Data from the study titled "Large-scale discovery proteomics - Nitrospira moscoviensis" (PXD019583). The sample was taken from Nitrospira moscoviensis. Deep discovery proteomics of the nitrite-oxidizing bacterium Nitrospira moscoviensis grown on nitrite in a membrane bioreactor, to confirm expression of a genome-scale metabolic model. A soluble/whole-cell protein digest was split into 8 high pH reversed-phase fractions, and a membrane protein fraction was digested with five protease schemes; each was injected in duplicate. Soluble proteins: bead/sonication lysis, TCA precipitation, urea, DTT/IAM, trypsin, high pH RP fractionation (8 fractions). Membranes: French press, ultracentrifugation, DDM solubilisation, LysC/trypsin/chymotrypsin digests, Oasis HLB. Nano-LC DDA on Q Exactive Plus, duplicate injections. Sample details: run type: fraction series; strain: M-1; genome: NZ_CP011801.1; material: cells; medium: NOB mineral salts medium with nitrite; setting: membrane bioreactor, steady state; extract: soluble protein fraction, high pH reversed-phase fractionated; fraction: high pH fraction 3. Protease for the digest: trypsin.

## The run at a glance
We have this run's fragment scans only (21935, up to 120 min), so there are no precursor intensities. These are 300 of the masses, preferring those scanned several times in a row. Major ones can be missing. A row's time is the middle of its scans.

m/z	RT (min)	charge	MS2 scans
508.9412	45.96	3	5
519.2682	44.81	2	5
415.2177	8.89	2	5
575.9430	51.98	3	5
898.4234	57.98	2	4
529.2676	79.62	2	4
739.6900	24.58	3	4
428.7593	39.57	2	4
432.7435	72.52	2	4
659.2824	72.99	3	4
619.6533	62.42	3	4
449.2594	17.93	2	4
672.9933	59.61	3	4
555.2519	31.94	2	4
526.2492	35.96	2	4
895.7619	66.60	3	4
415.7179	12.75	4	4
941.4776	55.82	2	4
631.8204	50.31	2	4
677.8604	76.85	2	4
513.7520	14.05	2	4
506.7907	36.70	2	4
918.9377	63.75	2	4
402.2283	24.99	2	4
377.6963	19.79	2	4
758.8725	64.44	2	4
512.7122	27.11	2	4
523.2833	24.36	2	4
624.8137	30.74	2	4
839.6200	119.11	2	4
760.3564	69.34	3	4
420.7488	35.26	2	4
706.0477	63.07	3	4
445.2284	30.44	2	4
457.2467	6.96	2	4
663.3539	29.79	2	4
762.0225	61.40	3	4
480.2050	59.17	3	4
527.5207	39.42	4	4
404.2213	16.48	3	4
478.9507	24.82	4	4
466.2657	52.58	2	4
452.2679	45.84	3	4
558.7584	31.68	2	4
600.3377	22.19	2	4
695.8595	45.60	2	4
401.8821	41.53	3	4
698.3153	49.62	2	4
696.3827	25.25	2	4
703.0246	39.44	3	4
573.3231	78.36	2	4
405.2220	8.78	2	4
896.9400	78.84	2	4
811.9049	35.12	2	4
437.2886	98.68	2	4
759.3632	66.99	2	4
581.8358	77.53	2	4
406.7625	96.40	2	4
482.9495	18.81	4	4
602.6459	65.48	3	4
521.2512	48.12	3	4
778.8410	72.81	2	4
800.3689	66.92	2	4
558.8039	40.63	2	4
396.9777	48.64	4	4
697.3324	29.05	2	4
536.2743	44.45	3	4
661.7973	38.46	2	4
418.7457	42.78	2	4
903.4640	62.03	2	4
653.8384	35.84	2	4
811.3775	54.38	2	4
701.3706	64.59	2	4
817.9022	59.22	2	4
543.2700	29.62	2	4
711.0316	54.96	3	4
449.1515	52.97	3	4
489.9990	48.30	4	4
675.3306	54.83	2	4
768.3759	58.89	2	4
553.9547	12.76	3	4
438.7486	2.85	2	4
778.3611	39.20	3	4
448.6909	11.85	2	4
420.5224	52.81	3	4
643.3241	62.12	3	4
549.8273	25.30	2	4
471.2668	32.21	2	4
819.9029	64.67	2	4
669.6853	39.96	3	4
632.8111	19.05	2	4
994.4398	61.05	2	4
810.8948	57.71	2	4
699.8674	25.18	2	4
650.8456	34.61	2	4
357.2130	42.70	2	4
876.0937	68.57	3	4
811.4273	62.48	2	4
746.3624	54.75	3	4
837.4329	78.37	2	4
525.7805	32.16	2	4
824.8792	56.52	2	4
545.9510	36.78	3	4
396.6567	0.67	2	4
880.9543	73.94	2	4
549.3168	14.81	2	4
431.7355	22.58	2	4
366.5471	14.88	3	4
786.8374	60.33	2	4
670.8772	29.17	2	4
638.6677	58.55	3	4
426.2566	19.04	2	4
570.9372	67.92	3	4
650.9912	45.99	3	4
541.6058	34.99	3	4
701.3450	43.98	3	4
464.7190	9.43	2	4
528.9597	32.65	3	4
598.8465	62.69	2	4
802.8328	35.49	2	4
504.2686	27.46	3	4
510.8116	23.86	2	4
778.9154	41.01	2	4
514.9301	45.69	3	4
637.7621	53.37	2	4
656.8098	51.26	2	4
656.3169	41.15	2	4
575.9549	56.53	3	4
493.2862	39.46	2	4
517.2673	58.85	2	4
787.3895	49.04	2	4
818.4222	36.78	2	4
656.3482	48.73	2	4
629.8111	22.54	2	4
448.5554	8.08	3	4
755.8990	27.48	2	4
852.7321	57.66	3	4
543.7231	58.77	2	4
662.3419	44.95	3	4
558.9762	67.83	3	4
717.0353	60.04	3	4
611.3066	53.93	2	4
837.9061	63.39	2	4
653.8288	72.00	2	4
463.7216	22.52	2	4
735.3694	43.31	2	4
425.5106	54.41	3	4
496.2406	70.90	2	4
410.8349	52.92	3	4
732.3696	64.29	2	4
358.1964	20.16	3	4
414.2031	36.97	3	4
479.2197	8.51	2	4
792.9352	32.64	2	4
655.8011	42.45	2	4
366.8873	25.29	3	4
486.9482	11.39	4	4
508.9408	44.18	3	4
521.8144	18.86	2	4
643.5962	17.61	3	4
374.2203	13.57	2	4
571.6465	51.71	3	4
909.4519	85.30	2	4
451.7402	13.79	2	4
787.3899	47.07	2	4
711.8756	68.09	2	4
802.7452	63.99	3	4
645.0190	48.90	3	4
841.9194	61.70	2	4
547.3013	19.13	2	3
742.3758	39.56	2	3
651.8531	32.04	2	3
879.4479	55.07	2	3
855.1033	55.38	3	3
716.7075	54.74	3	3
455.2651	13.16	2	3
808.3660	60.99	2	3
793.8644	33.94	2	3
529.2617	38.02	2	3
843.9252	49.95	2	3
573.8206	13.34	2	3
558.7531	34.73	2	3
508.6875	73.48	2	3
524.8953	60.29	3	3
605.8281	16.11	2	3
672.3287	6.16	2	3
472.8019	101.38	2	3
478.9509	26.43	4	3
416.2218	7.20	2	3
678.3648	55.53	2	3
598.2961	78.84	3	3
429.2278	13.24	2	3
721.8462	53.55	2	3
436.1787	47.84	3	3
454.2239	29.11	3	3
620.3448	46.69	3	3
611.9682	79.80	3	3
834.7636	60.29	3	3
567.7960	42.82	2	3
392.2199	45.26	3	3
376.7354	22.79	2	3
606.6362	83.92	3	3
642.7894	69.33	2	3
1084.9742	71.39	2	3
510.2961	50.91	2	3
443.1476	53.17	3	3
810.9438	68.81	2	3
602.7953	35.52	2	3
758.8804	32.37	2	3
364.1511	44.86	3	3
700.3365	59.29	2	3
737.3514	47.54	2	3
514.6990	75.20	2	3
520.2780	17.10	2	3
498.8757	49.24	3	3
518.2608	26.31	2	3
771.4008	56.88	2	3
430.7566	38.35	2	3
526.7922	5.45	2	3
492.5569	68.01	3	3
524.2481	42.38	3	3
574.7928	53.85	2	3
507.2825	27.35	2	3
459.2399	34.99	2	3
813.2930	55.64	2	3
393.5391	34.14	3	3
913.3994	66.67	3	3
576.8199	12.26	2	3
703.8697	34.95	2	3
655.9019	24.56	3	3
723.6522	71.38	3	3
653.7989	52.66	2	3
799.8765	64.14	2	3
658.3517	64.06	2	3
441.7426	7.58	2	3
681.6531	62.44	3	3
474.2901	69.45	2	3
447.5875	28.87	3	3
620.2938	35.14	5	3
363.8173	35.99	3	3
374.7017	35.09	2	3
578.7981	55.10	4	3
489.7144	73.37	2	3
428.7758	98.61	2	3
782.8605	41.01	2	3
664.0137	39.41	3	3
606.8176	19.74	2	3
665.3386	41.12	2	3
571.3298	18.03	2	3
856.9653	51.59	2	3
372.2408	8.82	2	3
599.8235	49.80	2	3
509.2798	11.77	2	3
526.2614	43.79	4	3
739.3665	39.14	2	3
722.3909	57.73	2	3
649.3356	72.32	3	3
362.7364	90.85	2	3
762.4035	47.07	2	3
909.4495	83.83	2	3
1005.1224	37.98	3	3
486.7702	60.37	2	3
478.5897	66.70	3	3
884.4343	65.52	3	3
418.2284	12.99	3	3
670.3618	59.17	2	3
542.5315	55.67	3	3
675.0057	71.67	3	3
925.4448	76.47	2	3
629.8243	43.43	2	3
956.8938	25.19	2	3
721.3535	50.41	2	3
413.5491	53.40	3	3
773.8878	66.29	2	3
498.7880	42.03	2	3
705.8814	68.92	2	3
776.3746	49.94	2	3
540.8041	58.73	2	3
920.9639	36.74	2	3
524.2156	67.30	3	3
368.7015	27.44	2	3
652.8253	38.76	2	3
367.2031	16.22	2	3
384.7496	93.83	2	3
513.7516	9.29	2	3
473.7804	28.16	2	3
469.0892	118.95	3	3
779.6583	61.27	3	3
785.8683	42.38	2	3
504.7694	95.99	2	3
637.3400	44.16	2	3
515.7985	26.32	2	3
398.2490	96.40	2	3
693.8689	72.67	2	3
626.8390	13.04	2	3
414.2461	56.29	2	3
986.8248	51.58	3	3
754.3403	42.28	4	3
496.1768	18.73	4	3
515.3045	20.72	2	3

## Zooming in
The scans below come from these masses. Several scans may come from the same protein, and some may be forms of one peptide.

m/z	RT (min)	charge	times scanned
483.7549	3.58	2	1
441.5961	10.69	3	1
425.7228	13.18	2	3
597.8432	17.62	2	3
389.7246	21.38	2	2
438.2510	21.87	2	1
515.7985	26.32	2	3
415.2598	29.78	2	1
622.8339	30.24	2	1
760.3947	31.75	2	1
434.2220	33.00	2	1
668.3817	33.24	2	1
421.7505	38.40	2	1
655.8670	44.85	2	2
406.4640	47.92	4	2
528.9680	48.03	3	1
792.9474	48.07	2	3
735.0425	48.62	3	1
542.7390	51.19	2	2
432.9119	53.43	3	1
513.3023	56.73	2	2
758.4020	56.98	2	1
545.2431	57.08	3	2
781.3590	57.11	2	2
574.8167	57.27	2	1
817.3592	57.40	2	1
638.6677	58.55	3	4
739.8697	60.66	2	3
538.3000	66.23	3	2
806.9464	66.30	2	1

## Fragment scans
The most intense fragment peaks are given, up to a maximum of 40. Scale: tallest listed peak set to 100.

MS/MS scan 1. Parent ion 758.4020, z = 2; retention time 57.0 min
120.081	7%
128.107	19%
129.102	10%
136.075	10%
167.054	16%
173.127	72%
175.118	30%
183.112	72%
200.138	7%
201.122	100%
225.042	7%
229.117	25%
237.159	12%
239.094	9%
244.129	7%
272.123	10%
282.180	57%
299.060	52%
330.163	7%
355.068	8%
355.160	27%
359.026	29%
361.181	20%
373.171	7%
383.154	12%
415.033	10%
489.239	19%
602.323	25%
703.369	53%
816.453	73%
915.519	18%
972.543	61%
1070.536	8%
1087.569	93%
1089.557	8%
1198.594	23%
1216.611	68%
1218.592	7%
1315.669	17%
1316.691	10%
Labelled peaks: a2 = 173.127, y1 = 175.118, b2-H2O = 183.112, b2 = 201.122, internal VE = 229.117, internal N[Deamidated]GV = 272.123, b3-H2O = 282.180, internal TVE = 330.163, y3 = 361.181, y4 = 489.239, y5 = 602.323, y6 = 703.369, y7 = 816.453, y8 = 915.519, y9 = 972.543, y10-NH3 = 1070.536, y10 = 1087.569, y11-H2O = 1198.594, y11 = 1216.611, y12 = 1315.669
Shortlist:
  VTVEN[Deamidated]GVLTLQGER | 99%

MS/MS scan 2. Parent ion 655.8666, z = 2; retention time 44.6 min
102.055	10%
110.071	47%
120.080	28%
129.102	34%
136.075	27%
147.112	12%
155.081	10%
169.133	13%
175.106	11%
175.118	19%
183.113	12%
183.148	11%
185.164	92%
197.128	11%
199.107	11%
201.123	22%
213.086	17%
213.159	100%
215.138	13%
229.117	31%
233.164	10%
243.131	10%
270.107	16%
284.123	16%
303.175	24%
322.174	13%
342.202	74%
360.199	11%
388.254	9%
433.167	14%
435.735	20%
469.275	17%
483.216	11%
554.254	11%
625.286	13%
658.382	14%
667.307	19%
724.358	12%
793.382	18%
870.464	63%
Labelled peaks: immonium E = 102.055, y1-H2O = 129.102, y1 = 147.112, internal VP-CO = 169.133, a2 = 185.164, internal VP = 197.128, internal VE-CO = 201.123, internal PD = 213.086, b2 = 213.159, internal VE = 229.117, internal PDA = 284.123, b3 = 342.202, y4 = 388.254, y10²⁺ = 435.735, internal PDAAGA = 483.216, y8 = 658.382, y10 = 870.464
Shortlist:
  IVEVPDAAGAAAVK | 90%

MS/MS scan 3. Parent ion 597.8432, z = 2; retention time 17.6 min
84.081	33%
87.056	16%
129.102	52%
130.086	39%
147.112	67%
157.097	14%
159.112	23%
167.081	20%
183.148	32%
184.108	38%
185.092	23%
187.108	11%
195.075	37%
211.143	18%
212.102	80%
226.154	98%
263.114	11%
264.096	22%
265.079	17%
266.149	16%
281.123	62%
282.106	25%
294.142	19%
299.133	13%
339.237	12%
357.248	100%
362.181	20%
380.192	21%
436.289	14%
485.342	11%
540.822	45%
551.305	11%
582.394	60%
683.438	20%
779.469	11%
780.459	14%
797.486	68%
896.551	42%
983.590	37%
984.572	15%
Labelled peaks: immonium K-NH3 = 84.081, a1 = 87.056, y1-H2O = 129.102, y1-NH3 = 130.086, y1 = 147.112, internal PS-CO = 157.097, internal SV-CO = 159.112, internal PS-H2O = 167.081, internal PI-CO = 183.148, a2 = 184.108, internal PS = 185.092, internal SV = 187.108, b2-NH3 = 195.075, internal PI = 211.143, b2 = 212.102, internal PK = 226.154, b3-H2O = 281.123, b3-NH3 = 282.106, b3 = 299.133, y3-H2O = 339.237, y3 = 357.248, b4-H2O = 380.192, internal PKPI = 436.289, y4 = 485.342, y10²⁺ = 540.822, y5 = 582.394, y6 = 683.438, y7-H2O = 779.469, y7-NH3 = 780.459, y7 = 797.486, y8 = 896.551, y9 = 983.590
Shortlist:
  NPSVNTPKPIK | 99%

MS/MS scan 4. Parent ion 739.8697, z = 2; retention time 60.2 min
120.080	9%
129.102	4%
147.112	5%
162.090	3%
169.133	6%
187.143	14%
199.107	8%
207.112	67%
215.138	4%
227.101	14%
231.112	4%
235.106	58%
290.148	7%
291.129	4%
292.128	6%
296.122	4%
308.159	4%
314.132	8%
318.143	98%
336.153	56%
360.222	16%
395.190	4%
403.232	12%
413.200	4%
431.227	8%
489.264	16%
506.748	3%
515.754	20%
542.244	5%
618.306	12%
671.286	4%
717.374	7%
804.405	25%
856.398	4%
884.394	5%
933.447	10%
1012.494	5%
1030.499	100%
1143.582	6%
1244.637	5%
Labelled peaks: immonium F = 120.080, y1-H2O = 129.102, y1 = 147.112, internal TL-CO = 187.143, internal PE-CO = 199.107, a2 = 207.112, internal TL = 215.138, internal PE = 227.101, b2 = 235.106, internal PES-H2O = 296.122, a3 = 308.159, internal PES = 314.132, b3-H2O = 318.143, b3 = 336.153, y4 = 360.222, internal PESV = 413.200, b4-H2O = 431.227, y5 = 489.264, y10-H2O²⁺ = 506.748, y10²⁺ = 515.754, internal PESVE = 542.244, y6 = 618.306, internal PESVEE = 671.286, y7 = 717.374, y8 = 804.405, y9 = 933.447, y10-H2O = 1012.494, y10 = 1030.499, y11 = 1143.582, y12 = 1244.637
Shortlist:
  SFTLPESVEEGGVK | 99%

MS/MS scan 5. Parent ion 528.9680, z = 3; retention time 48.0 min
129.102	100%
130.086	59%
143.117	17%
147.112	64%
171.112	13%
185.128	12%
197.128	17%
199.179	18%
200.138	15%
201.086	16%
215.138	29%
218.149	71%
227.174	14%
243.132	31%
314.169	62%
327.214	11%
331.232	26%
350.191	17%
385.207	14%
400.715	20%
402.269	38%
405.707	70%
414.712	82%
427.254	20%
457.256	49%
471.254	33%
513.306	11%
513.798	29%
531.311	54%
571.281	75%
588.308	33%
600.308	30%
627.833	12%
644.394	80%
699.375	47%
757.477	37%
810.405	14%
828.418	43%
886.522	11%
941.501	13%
Labelled peaks: y1-H2O = 129.102, y1-NH3 = 130.086, a2 = 143.117, y1 = 147.112, b2 = 171.112, internal AL = 185.128, internal IL-CO = 199.179, y2-H2O = 200.138, internal EA = 201.086, internal EI-CO = 215.138, y2 = 218.149, internal IL = 227.174, internal EI = 243.132, internal LEA = 314.169, b3 = 327.214, y3 = 331.232, b6²⁺ = 350.191, internal EALA = 385.207, y4 = 402.269, b7-H2O²⁺ = 405.707, b7²⁺ = 414.712, internal ILEA = 427.254, b8²⁺ = 471.254, y5 = 531.311, b5 = 571.281, b11²⁺ = 627.833, y6 = 644.394, b6 = 699.375, y7 = 757.477, b7-H2O = 810.405, b7 = 828.418, y8 = 886.522, b8 = 941.501
Shortlist:
  VAREDKEILEALAK | 99%

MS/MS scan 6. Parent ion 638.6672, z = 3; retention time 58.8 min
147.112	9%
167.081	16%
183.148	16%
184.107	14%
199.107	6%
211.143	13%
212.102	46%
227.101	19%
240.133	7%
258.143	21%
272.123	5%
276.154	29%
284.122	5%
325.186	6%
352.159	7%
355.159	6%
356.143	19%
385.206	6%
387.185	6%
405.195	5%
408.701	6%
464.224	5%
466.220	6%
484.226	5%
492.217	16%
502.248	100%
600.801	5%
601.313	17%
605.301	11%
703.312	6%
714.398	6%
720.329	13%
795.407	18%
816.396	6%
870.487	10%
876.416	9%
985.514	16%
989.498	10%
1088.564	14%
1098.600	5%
Labelled peaks: y1 = 147.112, b7 = 816.396, y10 = 985.514, y11 = 1098.600
Shortlist:
  IEETTIELANALFAHGGK | 45%

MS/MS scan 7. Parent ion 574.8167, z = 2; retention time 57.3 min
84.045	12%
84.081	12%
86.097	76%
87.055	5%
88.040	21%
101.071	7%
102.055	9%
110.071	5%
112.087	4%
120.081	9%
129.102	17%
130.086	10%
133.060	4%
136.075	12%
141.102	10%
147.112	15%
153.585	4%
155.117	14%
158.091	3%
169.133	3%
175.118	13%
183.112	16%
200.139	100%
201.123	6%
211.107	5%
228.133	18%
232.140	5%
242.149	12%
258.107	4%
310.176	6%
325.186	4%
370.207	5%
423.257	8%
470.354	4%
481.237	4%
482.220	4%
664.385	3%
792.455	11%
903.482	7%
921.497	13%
Labelled peaks: immonium E-H2O = 84.045, immonium K-NH3 = 84.081, immonium L/I = 86.097, a1 = 87.055, immonium Q = 101.071, immonium E = 102.055, y1-H2O = 129.102, y1-NH3 = 130.086, immonium Y = 136.075, y1 = 147.112, a2 = 200.139, b2-NH3 = 211.107, b2 = 228.133, internal LQ = 242.149, internal EGA = 258.107, y2 = 310.176, internal GALQ = 370.207, y3 = 423.257, y7 = 792.455, y8-H2O = 903.482, y8 = 921.497
Shortlist:
  NIEGALQLYK | 99%

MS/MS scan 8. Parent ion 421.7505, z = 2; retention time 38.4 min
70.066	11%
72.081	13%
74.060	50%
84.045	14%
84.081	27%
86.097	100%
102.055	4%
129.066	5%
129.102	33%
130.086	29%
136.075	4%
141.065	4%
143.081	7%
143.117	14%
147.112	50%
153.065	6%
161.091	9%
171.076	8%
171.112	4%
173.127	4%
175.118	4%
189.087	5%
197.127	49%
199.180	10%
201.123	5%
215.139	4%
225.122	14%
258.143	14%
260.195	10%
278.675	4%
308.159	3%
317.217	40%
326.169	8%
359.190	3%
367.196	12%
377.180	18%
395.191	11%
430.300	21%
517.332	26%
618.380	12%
Labelled peaks: immonium P = 70.066, immonium E-H2O = 84.045, immonium K-NH3 = 84.081, immonium L/I = 86.097, a1 = 102.055, y1-H2O = 129.102, y1-NH3 = 130.086, y1 = 147.112, b2 = 258.143, internal LDP = 326.169, y3 = 359.190
Shortlist:
  EKILDPK | 75%

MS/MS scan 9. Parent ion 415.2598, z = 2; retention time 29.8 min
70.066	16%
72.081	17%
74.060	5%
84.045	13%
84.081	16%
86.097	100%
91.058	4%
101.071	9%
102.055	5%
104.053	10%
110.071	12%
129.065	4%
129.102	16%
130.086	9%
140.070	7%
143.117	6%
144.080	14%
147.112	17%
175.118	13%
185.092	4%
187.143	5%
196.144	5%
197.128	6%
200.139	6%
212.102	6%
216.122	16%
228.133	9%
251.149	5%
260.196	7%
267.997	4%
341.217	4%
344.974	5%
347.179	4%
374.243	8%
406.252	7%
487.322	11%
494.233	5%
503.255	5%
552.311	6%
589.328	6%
Labelled peaks: immonium T = 74.060, immonium Q-NH3 = 84.045, immonium K-NH3 = 84.081, immonium L/I = 86.097, a1 = 101.071, y1-H2O = 129.102, y1-NH3 = 130.086, y1 = 147.112, internal IN-CO = 200.139, b2-H2O = 212.102, internal IN = 228.133, y2 = 260.196, internal IIN = 341.217, y3 = 374.243, p-H2O²⁺ = 406.252, y4 = 487.322, b5-H2O = 552.311
Shortlist:
  QTIINIK | 98%

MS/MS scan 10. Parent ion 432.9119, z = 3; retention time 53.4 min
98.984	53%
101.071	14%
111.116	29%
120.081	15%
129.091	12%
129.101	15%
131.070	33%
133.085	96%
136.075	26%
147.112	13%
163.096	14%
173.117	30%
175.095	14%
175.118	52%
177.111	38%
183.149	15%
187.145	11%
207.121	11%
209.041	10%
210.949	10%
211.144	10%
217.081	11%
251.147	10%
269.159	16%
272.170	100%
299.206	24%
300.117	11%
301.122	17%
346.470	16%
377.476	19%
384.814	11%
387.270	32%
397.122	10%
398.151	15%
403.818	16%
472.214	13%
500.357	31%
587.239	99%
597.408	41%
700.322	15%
Labelled peaks: y1 = 175.118, y5²⁺ = 299.206, y3 = 387.270, b4 = 472.214, y4 = 500.357, b5 = 587.239, y5 = 597.408, b6 = 700.322
Shortlist:
  DRAEDIPLLVR | 99%

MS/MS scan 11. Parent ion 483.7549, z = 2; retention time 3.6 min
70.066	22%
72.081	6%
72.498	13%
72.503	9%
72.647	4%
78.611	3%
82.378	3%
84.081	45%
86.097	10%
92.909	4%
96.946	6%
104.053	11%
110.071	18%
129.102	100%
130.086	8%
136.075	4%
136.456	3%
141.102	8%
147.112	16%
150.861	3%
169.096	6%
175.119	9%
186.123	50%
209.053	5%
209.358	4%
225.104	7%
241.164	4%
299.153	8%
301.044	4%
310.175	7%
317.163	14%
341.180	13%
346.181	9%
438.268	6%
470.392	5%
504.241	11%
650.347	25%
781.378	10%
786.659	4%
Labelled peaks: immonium P = 70.066, immonium K-NH3 = 84.081, immonium M = 104.053, y1-H2O = 129.102, y1-NH3 = 130.086, immonium Y = 136.075, y1 = 147.112, b2-NH3 = 169.096, b2 = 186.123, b3-H2O = 299.153, y2 = 310.175, b3 = 317.163, internal PDK = 341.180, y3 = 438.268, internal PDKY = 504.241, y5 = 650.347
Shortlist:
  GKMPDKYK | 99%

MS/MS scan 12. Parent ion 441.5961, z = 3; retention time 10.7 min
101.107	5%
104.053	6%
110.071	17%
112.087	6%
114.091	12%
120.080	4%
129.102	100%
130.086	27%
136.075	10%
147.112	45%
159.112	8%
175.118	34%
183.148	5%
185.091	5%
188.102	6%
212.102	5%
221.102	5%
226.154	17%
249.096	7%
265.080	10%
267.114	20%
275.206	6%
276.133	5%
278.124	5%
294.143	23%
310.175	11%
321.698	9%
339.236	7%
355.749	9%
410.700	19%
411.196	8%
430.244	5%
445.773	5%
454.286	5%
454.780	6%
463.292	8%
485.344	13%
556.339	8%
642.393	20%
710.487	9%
Against scan 3, this peptide measures about 128.09 Da heavier. The peaks in common include that scan's b2 and y1. Moved by the same mass: that scan's y3 to 485.344 (y4 here), y5 to 710.487 (y6 here).
Labelled peaks: immonium K = 101.107, y1-H2O = 129.102, y1-NH3 = 130.086, y1 = 147.112, b2 = 212.102, y2 = 275.206, internal KPI = 339.236, y6²⁺ = 355.749, y8-H2O²⁺ = 454.286, y8-NH3²⁺ = 454.780, y8²⁺ = 463.292, y4 = 485.344, y10²⁺ = 556.339, y6 = 710.487
Shortlist:
  NPSVNTPKPIKK | 99%

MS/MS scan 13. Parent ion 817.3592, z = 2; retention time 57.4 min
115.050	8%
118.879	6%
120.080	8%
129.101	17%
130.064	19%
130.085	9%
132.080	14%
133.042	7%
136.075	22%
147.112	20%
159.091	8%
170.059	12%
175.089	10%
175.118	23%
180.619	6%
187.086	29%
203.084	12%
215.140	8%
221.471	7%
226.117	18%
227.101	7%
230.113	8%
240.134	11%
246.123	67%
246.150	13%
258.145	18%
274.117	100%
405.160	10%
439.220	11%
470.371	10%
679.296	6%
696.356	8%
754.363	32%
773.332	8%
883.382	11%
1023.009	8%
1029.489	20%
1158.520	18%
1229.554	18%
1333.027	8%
Labelled peaks: immonium F = 120.080, y1-H2O = 129.101, y1-NH3 = 130.085, immonium Y = 136.075, y1 = 147.112, immonium W = 159.091, internal MA-CO = 175.089, internal MA = 203.084, a2 = 246.123, y2-H2O = 258.145, b2 = 274.117, b3 = 405.160, y3 = 439.220, y5 = 696.356, y8 = 1029.489, y9 = 1158.520, y10 = 1229.554
Shortlist:
  SWMAEGFEKEYEK | 99%

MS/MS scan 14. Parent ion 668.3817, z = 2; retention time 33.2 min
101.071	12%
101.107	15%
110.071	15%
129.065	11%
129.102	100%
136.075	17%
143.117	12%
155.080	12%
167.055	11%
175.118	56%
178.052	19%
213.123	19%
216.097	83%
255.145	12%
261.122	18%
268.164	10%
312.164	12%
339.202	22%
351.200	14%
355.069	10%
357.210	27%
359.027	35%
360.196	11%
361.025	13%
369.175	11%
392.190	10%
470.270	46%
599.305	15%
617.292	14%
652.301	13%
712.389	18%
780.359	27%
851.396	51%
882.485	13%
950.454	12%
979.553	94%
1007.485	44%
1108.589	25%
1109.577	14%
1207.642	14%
Labelled peaks: a1 = 101.107, y1 = 175.118, y2-NH3 = 255.145, internal PGL = 268.164, b3-H2O = 339.202, b3 = 357.210, y4 = 470.270, y5 = 599.305, y6 = 712.389, y8 = 882.485, y9 = 979.553, y10 = 1108.589, y11 = 1207.642
Shortlist:
  KVEPGLLEPTPR | 99%
Another precursor seems to contribute: TNLGVAYQEQGR, 2+, precursor 668.33. Ions: b2 = 216.097, y3 = 360.196, y5 = 617.292, y6 = 780.359, y7 = 851.396, y8 = 950.454, y9 = 1007.485

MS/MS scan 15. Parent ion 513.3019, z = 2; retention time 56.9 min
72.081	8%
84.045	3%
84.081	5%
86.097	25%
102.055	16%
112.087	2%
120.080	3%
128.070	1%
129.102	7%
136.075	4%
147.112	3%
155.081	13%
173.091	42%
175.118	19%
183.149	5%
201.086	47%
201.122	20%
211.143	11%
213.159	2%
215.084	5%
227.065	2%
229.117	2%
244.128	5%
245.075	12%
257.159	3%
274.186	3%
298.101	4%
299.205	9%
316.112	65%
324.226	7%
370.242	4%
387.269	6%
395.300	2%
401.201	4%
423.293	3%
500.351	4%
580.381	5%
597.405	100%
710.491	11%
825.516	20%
Relative to scan 10, the neutral mass is about 271.12 Da lighter. The peaks in common include scan 10's y1, y3, y4, y5 and y5²⁺. Shifted by that mass: scan 10's b4 to 201.086 (b2 here), b5 to 316.112 (b3 here).
Labelled peaks: immonium V = 72.081, immonium E-H2O = 84.045, immonium L/I = 86.097, immonium E = 102.055, immonium R-NH3 = 112.087, a2 = 173.091, y1 = 175.118, internal IP-CO = 183.149, b2 = 201.086, internal DI-CO = 201.122, internal IP = 211.143, internal LV = 213.159, internal ED-H2O = 227.065, internal DI = 229.117, internal ED = 245.075, y2-NH3 = 257.159, y2 = 274.186, b3-H2O = 298.101, y5²⁺ = 299.205, b3 = 316.112, internal IPL = 324.226, y3-NH3 = 370.242, y3 = 387.269, internal PLLV = 423.293, y4 = 500.351, y5-NH3 = 580.381, y5 = 597.405, y6 = 710.491, y7 = 825.516
Shortlist:
  AEDIPLLVR | 99%

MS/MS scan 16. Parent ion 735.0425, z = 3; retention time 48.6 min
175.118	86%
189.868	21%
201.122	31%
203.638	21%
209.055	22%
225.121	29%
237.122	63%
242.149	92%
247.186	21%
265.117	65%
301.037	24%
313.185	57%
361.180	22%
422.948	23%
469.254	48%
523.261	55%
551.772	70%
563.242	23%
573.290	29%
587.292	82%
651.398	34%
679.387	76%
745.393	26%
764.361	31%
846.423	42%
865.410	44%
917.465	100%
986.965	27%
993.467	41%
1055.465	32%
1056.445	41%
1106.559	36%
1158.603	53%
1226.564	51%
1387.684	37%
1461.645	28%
Labelled peaks: y1 = 175.118, internal GAI = 242.149, internal GAIA = 313.185, b4 = 469.254, b10²⁺ = 523.261, b11²⁺ = 551.772, b12²⁺ = 587.292, b6 = 679.387, y6 = 745.393, y7 = 846.423, y8 = 917.465, y11 = 1158.603, y14 = 1387.684
Shortlist:
  RPSQPLHGGN[Deamidated]GAIATLEQAER | 95%

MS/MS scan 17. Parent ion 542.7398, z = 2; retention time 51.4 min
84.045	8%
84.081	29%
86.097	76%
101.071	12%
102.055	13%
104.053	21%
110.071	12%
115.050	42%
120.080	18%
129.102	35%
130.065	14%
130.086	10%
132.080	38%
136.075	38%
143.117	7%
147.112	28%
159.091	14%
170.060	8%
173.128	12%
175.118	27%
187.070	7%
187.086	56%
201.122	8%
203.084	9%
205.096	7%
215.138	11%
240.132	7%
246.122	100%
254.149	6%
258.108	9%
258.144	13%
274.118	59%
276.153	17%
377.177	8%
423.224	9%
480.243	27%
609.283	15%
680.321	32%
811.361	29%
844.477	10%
Compared with scan 13, this peptide measures about 549.24 Da lighter. Shared peaks include scan 13's b2 and y1. Shifted by that mass: that scan's y8 to 480.243 (y4 here), y9 to 609.283 (y5 here), y10 to 680.321 (y6 here).
Labelled peaks: immonium E-H2O = 84.045, immonium K-NH3 = 84.081, immonium E = 102.055, immonium M = 104.053, immonium F = 120.080, y1-H2O = 129.102, y1-NH3 = 130.086, y1 = 147.112, immonium W = 159.091, internal EG = 187.070, internal MA = 203.084, internal GF = 205.096, a2 = 246.122, internal AEG = 258.108, y2-H2O = 258.144, b2 = 274.118, y2 = 276.153, y3 = 423.224, y4 = 480.243, y5 = 609.283, y6 = 680.321, y7 = 811.361
Shortlist:
  SWMAEGFEK | 99%

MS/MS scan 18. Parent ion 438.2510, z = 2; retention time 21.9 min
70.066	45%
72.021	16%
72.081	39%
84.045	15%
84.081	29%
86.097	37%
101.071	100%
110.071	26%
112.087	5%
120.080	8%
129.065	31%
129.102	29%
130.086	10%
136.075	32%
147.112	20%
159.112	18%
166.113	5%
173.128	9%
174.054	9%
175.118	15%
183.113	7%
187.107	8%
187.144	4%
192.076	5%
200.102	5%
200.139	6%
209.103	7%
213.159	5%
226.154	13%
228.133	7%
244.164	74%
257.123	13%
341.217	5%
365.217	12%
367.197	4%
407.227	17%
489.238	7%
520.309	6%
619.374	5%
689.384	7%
Labelled peaks: immonium P = 70.066, immonium V = 72.081, immonium Q-NH3 = 84.045, immonium K-NH3 = 84.081, immonium L/I = 86.097, a2 = 101.071, b2 = 129.065, y1-H2O = 129.102, y1-NH3 = 130.086, immonium Y = 136.075, y1 = 147.112, internal AQ = 200.102, internal QV-CO = 200.139, internal VL = 213.159, y2-H2O = 226.154, internal QV = 228.133, y2 = 244.164, b3 = 257.123, internal QVL = 341.217, y3 = 407.227, y4 = 520.309, y5 = 619.374
Shortlist:
  GAQVLYPK | 99%

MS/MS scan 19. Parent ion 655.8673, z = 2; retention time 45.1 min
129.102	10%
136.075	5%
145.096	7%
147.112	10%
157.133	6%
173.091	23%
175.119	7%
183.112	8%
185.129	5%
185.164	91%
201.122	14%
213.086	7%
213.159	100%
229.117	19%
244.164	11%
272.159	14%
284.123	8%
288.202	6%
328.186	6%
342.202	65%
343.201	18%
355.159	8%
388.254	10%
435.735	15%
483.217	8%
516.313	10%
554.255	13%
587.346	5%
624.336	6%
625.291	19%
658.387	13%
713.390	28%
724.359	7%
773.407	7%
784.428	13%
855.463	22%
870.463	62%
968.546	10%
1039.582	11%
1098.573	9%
Same precursor as scan 2 and at about the same time. The peaks in common include that scan's b2, b3, y1, y4, y8, y10 and y10²⁺.
Labelled peaks: y1-H2O = 129.102, y1 = 147.112, a2 = 185.164, internal VE-CO = 201.122, internal PD = 213.086, b2 = 213.159, internal VE = 229.117, internal PDA = 284.123, internal VEV = 328.186, b3 = 342.202, internal PDAA = 355.159, y4 = 388.254, y10²⁺ = 435.735, internal PDAAGA = 483.217, y6 = 516.313, y7 = 587.346, y8 = 658.387, y9 = 773.407, y10 = 870.463, y12 = 1098.573
Shortlist:
  IVEVPDAAGAAAVK | 99%

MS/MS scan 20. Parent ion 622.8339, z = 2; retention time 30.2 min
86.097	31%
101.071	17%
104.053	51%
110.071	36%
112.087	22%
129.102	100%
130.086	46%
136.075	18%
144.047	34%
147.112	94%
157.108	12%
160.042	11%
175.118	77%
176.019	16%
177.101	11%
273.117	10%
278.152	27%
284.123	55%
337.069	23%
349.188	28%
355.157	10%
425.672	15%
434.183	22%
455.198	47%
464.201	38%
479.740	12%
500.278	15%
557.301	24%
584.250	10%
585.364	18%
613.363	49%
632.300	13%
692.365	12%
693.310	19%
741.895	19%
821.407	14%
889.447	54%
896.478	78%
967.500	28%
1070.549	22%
Labelled peaks: immonium L/I = 86.097, immonium M = 104.053, immonium R-NH3 = 112.087, y1-H2O = 129.102, y1-NH3 = 130.086, y1 = 147.112, y2 = 278.152, internal PAD = 284.123, y3 = 349.188, internal PADA = 355.157, b4 = 500.278, a5 = 585.364, b5 = 613.363, y6 = 632.300, b8 = 896.478, y10-H2O = 1070.549
Shortlist:
  RIETIPADAMK | 99%

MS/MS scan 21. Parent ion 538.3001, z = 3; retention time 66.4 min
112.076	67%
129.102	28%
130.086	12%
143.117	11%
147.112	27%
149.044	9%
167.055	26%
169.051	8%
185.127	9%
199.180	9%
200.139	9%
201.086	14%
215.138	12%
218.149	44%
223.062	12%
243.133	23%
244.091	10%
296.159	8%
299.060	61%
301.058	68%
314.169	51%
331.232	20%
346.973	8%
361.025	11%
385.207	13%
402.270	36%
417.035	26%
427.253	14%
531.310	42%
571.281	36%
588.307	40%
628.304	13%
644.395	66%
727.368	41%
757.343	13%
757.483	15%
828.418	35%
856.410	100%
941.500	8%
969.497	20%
Against scan 5, the neutral mass is about 28.00 Da heavier. The peaks in common include scan 5's b5, y1, y2, y3, y4, y5, y6 and y7. Moved by the same mass: that scan's b6 to 727.368, b7 to 856.410, b8 to 969.497.
Labelled peaks: y1-H2O = 129.102, y1-NH3 = 130.086, a2 = 143.117, y1 = 147.112, internal AL = 185.127, y2-H2O = 200.139, internal EA = 201.086, internal EI-CO = 215.138, y2 = 218.149, internal EI = 243.133, internal LEA-H2O = 296.159, internal LEA = 314.169, y3 = 331.232, internal EALA = 385.207, y4 = 402.270, internal ILEA = 427.253, y5 = 531.310, b5 = 571.281, y6 = 644.395, b6 = 727.368, y7 = 757.483, a7 = 828.418, b7 = 856.410, a8 = 941.500, b8 = 969.497
Shortlist:
  VAREDK[Formyl]EILEALAK | 90%

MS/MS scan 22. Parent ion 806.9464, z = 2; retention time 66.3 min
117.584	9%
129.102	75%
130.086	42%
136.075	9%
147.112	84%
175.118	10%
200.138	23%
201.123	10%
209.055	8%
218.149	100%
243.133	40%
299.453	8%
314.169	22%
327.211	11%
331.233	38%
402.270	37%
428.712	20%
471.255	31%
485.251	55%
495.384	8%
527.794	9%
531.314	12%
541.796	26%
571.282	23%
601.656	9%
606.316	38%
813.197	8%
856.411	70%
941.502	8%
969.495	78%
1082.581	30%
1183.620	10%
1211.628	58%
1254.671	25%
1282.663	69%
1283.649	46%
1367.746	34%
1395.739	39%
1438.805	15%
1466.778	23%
Same neutral mass as scan 21, in a different charge state and at about the same time. Shared peaks include scan 21's b5, b7, b8, y1, y2, y3, y4 and y5.
Labelled peaks: y1-H2O = 129.102, y1-NH3 = 130.086, y1 = 147.112, y2-H2O = 200.138, y2-NH3 = 201.123, y2 = 218.149, internal EI = 243.133, internal LEA = 314.169, b3 = 327.211, y3 = 331.233, y4 = 402.270, b7²⁺ = 428.712, b8²⁺ = 485.251, y5 = 531.314, b9²⁺ = 541.796, b5 = 571.282, b10²⁺ = 606.316, b7 = 856.411, a8 = 941.502, b8 = 969.495, b9 = 1082.581, a10 = 1183.620, b10 = 1211.628, a11 = 1254.671, b11 = 1282.663, a12 = 1367.746, b12 = 1395.739, b13 = 1466.778
Shortlist:
  VAREDK[Formyl]EILEALAK | 90%

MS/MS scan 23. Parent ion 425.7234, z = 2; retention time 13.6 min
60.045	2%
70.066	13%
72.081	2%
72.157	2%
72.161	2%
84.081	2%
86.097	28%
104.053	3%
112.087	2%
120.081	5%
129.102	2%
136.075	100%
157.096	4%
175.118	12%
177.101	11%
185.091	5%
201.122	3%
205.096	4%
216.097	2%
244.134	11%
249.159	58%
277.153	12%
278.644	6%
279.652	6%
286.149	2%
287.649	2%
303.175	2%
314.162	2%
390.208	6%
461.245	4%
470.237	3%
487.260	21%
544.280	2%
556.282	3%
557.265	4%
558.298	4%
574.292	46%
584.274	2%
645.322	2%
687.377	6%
Labelled peaks: immonium S = 60.045, immonium P = 70.066, immonium L/I = 86.097, immonium R-NH3 = 112.087, immonium Y = 136.075, internal SP-CO = 157.096, y1 = 175.118, internal SP = 185.091, internal LS = 201.122, internal SQ = 216.097, y4²⁺ = 244.134, a2 = 249.159, b2 = 277.153, y5-H2O²⁺ = 278.644, y2-NH3 = 286.149, y5²⁺ = 287.649, y2 = 303.175, y3 = 390.208, y4-NH3 = 470.237, y4 = 487.260, y5-H2O = 556.282, y5-NH3 = 557.265, y5 = 574.292, y6 = 687.377
Shortlist:
  YLSPSQR | 99%

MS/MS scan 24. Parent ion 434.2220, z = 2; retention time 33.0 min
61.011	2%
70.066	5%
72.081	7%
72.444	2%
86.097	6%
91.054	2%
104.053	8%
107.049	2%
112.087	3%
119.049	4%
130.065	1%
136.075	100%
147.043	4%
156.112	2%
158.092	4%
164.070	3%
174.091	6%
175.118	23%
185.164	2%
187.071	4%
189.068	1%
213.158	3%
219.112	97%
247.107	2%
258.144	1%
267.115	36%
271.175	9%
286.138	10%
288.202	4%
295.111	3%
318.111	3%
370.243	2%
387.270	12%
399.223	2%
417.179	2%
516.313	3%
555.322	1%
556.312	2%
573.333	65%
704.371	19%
Labelled peaks: immonium V = 72.081, immonium L/I = 86.097, immonium M = 104.053, immonium R-NH3 = 112.087, immonium Y = 136.075, y1-NH3 = 158.092, y1 = 175.118, internal VL-CO = 185.164, internal GE = 187.071, internal MG = 189.068, internal VL = 213.158, a2 = 267.115, y2-NH3 = 271.175, internal GEV = 286.138, y2 = 288.202, b2 = 295.111, internal MGE = 318.111, y3-NH3 = 370.243, y3 = 387.270, internal GEVL = 399.223, internal MGEV = 417.179, y4 = 516.313, y5-H2O = 555.322, y5 = 573.333, y6 = 704.371
Shortlist:
  YMGEVLR | 99%

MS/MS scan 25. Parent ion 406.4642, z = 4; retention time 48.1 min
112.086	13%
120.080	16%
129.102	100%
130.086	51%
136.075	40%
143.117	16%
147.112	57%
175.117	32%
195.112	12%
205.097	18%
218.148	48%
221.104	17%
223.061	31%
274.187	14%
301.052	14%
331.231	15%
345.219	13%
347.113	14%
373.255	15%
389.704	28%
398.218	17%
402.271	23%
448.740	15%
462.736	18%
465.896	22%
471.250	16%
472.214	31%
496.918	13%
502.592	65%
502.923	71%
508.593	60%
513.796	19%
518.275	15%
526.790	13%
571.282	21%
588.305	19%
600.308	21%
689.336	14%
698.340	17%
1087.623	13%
Relative to scan 5, the neutral mass is about 37.95 Da heavier. Recurring here: scan 5's b5, b8²⁺, y1, y2, y3 and y4.
Labelled peaks: immonium R-NH3 = 112.086, y1-H2O = 129.102, y1-NH3 = 130.086, a2 = 143.117, y1 = 147.112, y2 = 218.148, y3 = 331.231, y7-NH3²⁺ = 389.704, y7²⁺ = 398.218, y4 = 402.271, y8²⁺ = 462.736, b8²⁺ = 471.250, internal ARED = 472.214, y13³⁺ = 508.593, y9-NH3²⁺ = 518.275, y9²⁺ = 526.790, b5 = 571.282
Shortlist:
  VAREDKEILEALAK with a calcium ion in place of two protons (+37.947 Da); the site is not settled | 90%

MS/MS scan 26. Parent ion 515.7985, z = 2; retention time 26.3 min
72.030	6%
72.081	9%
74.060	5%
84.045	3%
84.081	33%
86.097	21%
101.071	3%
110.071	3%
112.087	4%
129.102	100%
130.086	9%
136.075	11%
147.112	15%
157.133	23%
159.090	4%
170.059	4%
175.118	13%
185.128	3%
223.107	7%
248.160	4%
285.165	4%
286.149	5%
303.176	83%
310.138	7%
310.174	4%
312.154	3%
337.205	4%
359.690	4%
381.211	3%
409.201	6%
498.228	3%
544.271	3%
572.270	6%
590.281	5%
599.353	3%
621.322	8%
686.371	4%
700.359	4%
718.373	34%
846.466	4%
Labelled peaks: immonium V = 72.081, immonium K-NH3 = 84.081, immonium L/I = 86.097, y1-H2O = 129.102, y1-NH3 = 130.086, immonium Y = 136.075, y1 = 147.112, a2 = 157.133, b2 = 185.128, internal PPD = 310.138, y2 = 310.174, internal PDV = 312.154, y6²⁺ = 359.690, internal PPDVY = 572.270, y5 = 621.322, y6-H2O = 700.359, y6 = 718.373, y7 = 846.466
Shortlist:
  AIKPPDVYK | 99%

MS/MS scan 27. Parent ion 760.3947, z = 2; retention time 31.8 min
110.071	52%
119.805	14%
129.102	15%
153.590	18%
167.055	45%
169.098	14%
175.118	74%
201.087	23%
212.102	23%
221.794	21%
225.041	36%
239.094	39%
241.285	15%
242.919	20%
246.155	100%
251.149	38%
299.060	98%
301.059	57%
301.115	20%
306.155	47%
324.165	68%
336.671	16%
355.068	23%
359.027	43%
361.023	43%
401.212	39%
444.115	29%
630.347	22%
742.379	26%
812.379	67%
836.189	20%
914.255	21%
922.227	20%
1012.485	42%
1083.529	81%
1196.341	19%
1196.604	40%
Labelled peaks: immonium H = 110.071, b2-H2O = 169.098, y1 = 175.118, b3-H2O = 306.155, b3 = 324.165, y3 = 401.212, y7 = 812.379, y9 = 1012.485, y10 = 1083.529, y11 = 1196.604
Shortlist:
  VSHLASLPQGEPER | 90%

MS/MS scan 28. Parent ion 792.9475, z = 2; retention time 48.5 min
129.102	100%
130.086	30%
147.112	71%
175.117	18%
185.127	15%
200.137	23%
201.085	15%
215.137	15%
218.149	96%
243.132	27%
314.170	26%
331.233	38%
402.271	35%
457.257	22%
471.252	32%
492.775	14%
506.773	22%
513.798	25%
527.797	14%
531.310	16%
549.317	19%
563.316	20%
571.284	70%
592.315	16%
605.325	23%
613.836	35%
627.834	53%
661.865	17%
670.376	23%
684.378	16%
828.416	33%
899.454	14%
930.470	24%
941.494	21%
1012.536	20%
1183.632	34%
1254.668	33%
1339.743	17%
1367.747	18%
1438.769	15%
Same neutral mass as scan 5, in a different charge state and at about the same time. The peaks in common include scan 5's b8, b8²⁺, b11²⁺, y1, y2, y3, y4 and y5.
Labelled peaks: y1-H2O = 129.102, y1-NH3 = 130.086, y1 = 147.112, internal AL = 185.127, y2-H2O = 200.137, internal EA = 201.085, internal EI-CO = 215.137, y2 = 218.149, internal EI = 243.132, internal LEA = 314.170, y3 = 331.233, y4 = 402.271, b8²⁺ = 471.252, b9²⁺ = 527.797, y5 = 531.310, b5 = 571.284, b10²⁺ = 592.315, b11²⁺ = 627.834, b12²⁺ = 684.378, b7 = 828.416, b8 = 941.494, b10 = 1183.632, b11 = 1254.668, a12 = 1339.743, b12 = 1367.747, b13 = 1438.769
Shortlist:
  VAREDKEILEALAK | 99%

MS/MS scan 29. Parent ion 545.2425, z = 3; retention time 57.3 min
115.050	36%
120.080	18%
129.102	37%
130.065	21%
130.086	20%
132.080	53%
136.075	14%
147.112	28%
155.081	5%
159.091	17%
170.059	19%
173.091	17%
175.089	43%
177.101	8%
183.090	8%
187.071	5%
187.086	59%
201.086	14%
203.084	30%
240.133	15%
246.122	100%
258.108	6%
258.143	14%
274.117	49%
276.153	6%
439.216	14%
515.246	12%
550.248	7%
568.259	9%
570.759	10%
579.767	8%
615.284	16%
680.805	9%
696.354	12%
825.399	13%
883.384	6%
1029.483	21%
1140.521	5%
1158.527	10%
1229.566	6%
The same neutral mass as scan 13, at another charge and at about the same time. Shared peaks include scan 13's b2, y1, y3, y5, y8, y9 and y10.
Labelled peaks: immonium F = 120.080, y1-H2O = 129.102, y2-NH3²⁺ = 130.065, y1-NH3 = 130.086, immonium Y = 136.075, y1 = 147.112, immonium W = 159.091, internal AE-CO = 173.091, internal MA-CO = 175.089, internal EG = 187.071, internal AE = 201.086, internal MA = 203.084, a2 = 246.122, internal AEG = 258.108, y2-H2O = 258.143, b2 = 274.117, y2 = 276.153, y3 = 439.216, y8²⁺ = 515.246, y4-H2O = 550.248, y4 = 568.259, y9-H2O²⁺ = 570.759, y9²⁺ = 579.767, y10²⁺ = 615.284, y11²⁺ = 680.805, y5 = 696.354, y6 = 825.399, y8 = 1029.483, y9-H2O = 1140.521, y9 = 1158.527, y10 = 1229.566
Shortlist:
  SWMAEGFEKEYEK | 99%

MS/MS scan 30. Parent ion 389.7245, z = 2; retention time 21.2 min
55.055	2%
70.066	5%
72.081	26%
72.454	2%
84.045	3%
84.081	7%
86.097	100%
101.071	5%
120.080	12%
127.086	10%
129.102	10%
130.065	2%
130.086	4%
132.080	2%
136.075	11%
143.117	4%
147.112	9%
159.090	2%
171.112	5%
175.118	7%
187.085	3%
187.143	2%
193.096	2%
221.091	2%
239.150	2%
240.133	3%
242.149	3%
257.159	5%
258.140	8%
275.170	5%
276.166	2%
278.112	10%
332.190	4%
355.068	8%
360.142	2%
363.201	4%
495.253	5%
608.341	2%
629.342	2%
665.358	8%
Labelled peaks: immonium Q-NH3 = 84.045, immonium K-NH3 = 84.081, immonium L/I = 86.097, immonium Q = 101.071, y1-H2O = 129.102, y1-NH3 = 130.086, immonium Y = 136.075, a2 = 143.117, y1 = 147.112, b2 = 171.112, internal GY-CO = 193.096, internal GY = 221.091, internal LQ = 242.149, y2-H2O = 257.159, y2-NH3 = 258.140, y2 = 275.170, internal GGY = 278.112, y5 = 608.341, y6 = 665.358
Shortlist:
  LGGYLQK | 99%

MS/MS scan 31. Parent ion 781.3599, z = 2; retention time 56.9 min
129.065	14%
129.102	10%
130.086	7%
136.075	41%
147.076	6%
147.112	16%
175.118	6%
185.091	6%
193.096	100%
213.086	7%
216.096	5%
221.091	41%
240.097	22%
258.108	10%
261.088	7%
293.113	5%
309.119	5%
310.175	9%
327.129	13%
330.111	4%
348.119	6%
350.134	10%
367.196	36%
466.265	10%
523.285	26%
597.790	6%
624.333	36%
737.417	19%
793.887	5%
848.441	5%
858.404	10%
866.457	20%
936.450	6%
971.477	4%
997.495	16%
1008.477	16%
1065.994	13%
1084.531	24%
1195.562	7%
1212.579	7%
Labelled peaks: y1-H2O = 129.102, y1-NH3 = 130.086, immonium Y = 136.075, y1 = 147.112, a2 = 193.096, internal QS = 216.096, b2 = 221.091, internal EQ-H2O = 240.097, internal EQ = 258.108, internal ME = 261.088, internal YE = 293.113, y2 = 310.175, internal SME-H2O = 330.111, internal SME = 348.119, b3 = 350.134, y3 = 367.196, y4 = 466.265, y5 = 523.285, y11-H2O²⁺ = 597.790, y6 = 624.333, y7 = 737.417, y8-H2O = 848.441, y8 = 866.457, y9 = 997.495, y10 = 1084.531, y11-NH3 = 1195.562, y11 = 1212.579
Shortlist:
  GYEQSMEITGVGYK | 99%

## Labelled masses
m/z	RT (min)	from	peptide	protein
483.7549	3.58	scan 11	GKMPDKYK	Putative Monoheme cytochrome c (A0A0K2G8I5)
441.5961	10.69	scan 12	NPSVNTPKPIKK	Putative Monoheme cytochrome c (A0A0K2G8I5)
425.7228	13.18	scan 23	YLSPSQR	gspG
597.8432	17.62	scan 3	NPSVNTPKPIK	Putative Monoheme cytochrome c (A0A0K2G8I5)
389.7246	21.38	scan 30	LGGYLQK	gspG
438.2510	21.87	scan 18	GAQVLYPK	trmI
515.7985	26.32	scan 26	AIKPPDVYK	rplF
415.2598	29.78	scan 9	QTIINIK	rplF
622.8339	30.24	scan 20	RIETIPADAMK	Sigma-54 dependent transcriptional regulator (A0A0K2G6I8)
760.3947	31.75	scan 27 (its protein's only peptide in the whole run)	VSHLASLPQGEPER	sdhB (rests on one peptide)
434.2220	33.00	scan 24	YMGEVLR	rplF
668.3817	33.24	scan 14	KVEPGLLEPTPR	trmI
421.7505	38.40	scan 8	EKILDPK (uncertain)	Putative Monoheme cytochrome c (A0A0K2G8I5), if the peptide is right
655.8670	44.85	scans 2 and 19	IVEVPDAAGAAAVK	murF
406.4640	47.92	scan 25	VAREDKEILEALAK + a calcium ion in place of two protons (+37.947 Da) (site open)	bcp2
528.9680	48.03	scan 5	VAREDKEILEALAK	bcp2
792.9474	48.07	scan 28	VAREDKEILEALAK	bcp2
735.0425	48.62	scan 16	RPSQPLHGGN[Deamidated]GAIATLEQAER	Sigma-54 dependent transcriptional regulator (A0A0K2G6I8)
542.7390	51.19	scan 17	SWMAEGFEK	Putative Monoheme cytochrome c (A0A0K2G8I5)
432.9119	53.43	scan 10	DRAEDIPLLVR	Sigma-54 dependent transcriptional regulator (A0A0K2G6I8)
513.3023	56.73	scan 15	AEDIPLLVR	Sigma-54 dependent transcriptional regulator (A0A0K2G6I8)
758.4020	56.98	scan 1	VTVEN[Deamidated]GVLTLQGER	Heat shock protein, Hsp20 family (A0A0K2GC20)
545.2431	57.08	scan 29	SWMAEGFEKEYEK	Putative Monoheme cytochrome c (A0A0K2G8I5)
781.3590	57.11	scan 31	GYEQSMEITGVGYK	rplF
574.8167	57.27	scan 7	NIEGALQLYK	gspG
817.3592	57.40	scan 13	SWMAEGFEKEYEK	Putative Monoheme cytochrome c (A0A0K2G8I5)
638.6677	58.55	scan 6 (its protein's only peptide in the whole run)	IEETTIELANALFAHGGK (only a guess)	Uncharacterized protein (A0A0K2GG18), if the peptide is right (rests on one peptide)
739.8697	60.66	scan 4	SFTLPESVEEGGVK	Heat shock protein, Hsp20 family (A0A0K2GC20)
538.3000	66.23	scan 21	VAREDK[Formyl]EILEALAK	bcp2
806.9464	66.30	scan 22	VAREDK[Formyl]EILEALAK	bcp2

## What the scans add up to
- Scans 1 and 4: 2 peptides of Heat shock protein, Hsp20 family (NITMOv2_2089, A0A0K2GC20). These scans cover residues 70-83 and 107-120 of its 148 residues.
- Scans 3, 11, 12, 13, 17 and 29: 5 peptides of Putative Monoheme cytochrome c (NITMOv2_0733, A0A0K2G8I5). These scans cover residues 216-236 and 256-267 of its 268 residues. Scan 8 may belong here too.
- Scans 7, 23 and 30: 3 peptides of Type II secretion system core protein G (gspG, A0A0K2GCE2). These scans cover residues 83-92, 123-129 and 141-147 of its 178 residues.
- Scans 9, 24, 26 and 31: 4 peptides of Large ribosomal subunit protein uL6 (rplF, A0A0K2G9V7). These scans cover residues 82-95, 128-134, 150-158 and 164-170 of its 178 residues.
- Scans 10, 15, 16 and 20: 4 peptides of Sigma-54 dependent transcriptional regulator (NITMOv2_0015, A0A0K2G6I8). These scans cover residues 582-592, 605-615 and 654-674 of its 718 residues.
- Scans 14 and 18: 2 peptides of tRNA (adenine(58)-N(1))-methyltransferase TrmI (trmI, A0A0K2G779). These scans cover residues 76-83 and 259-270 of its 292 residues.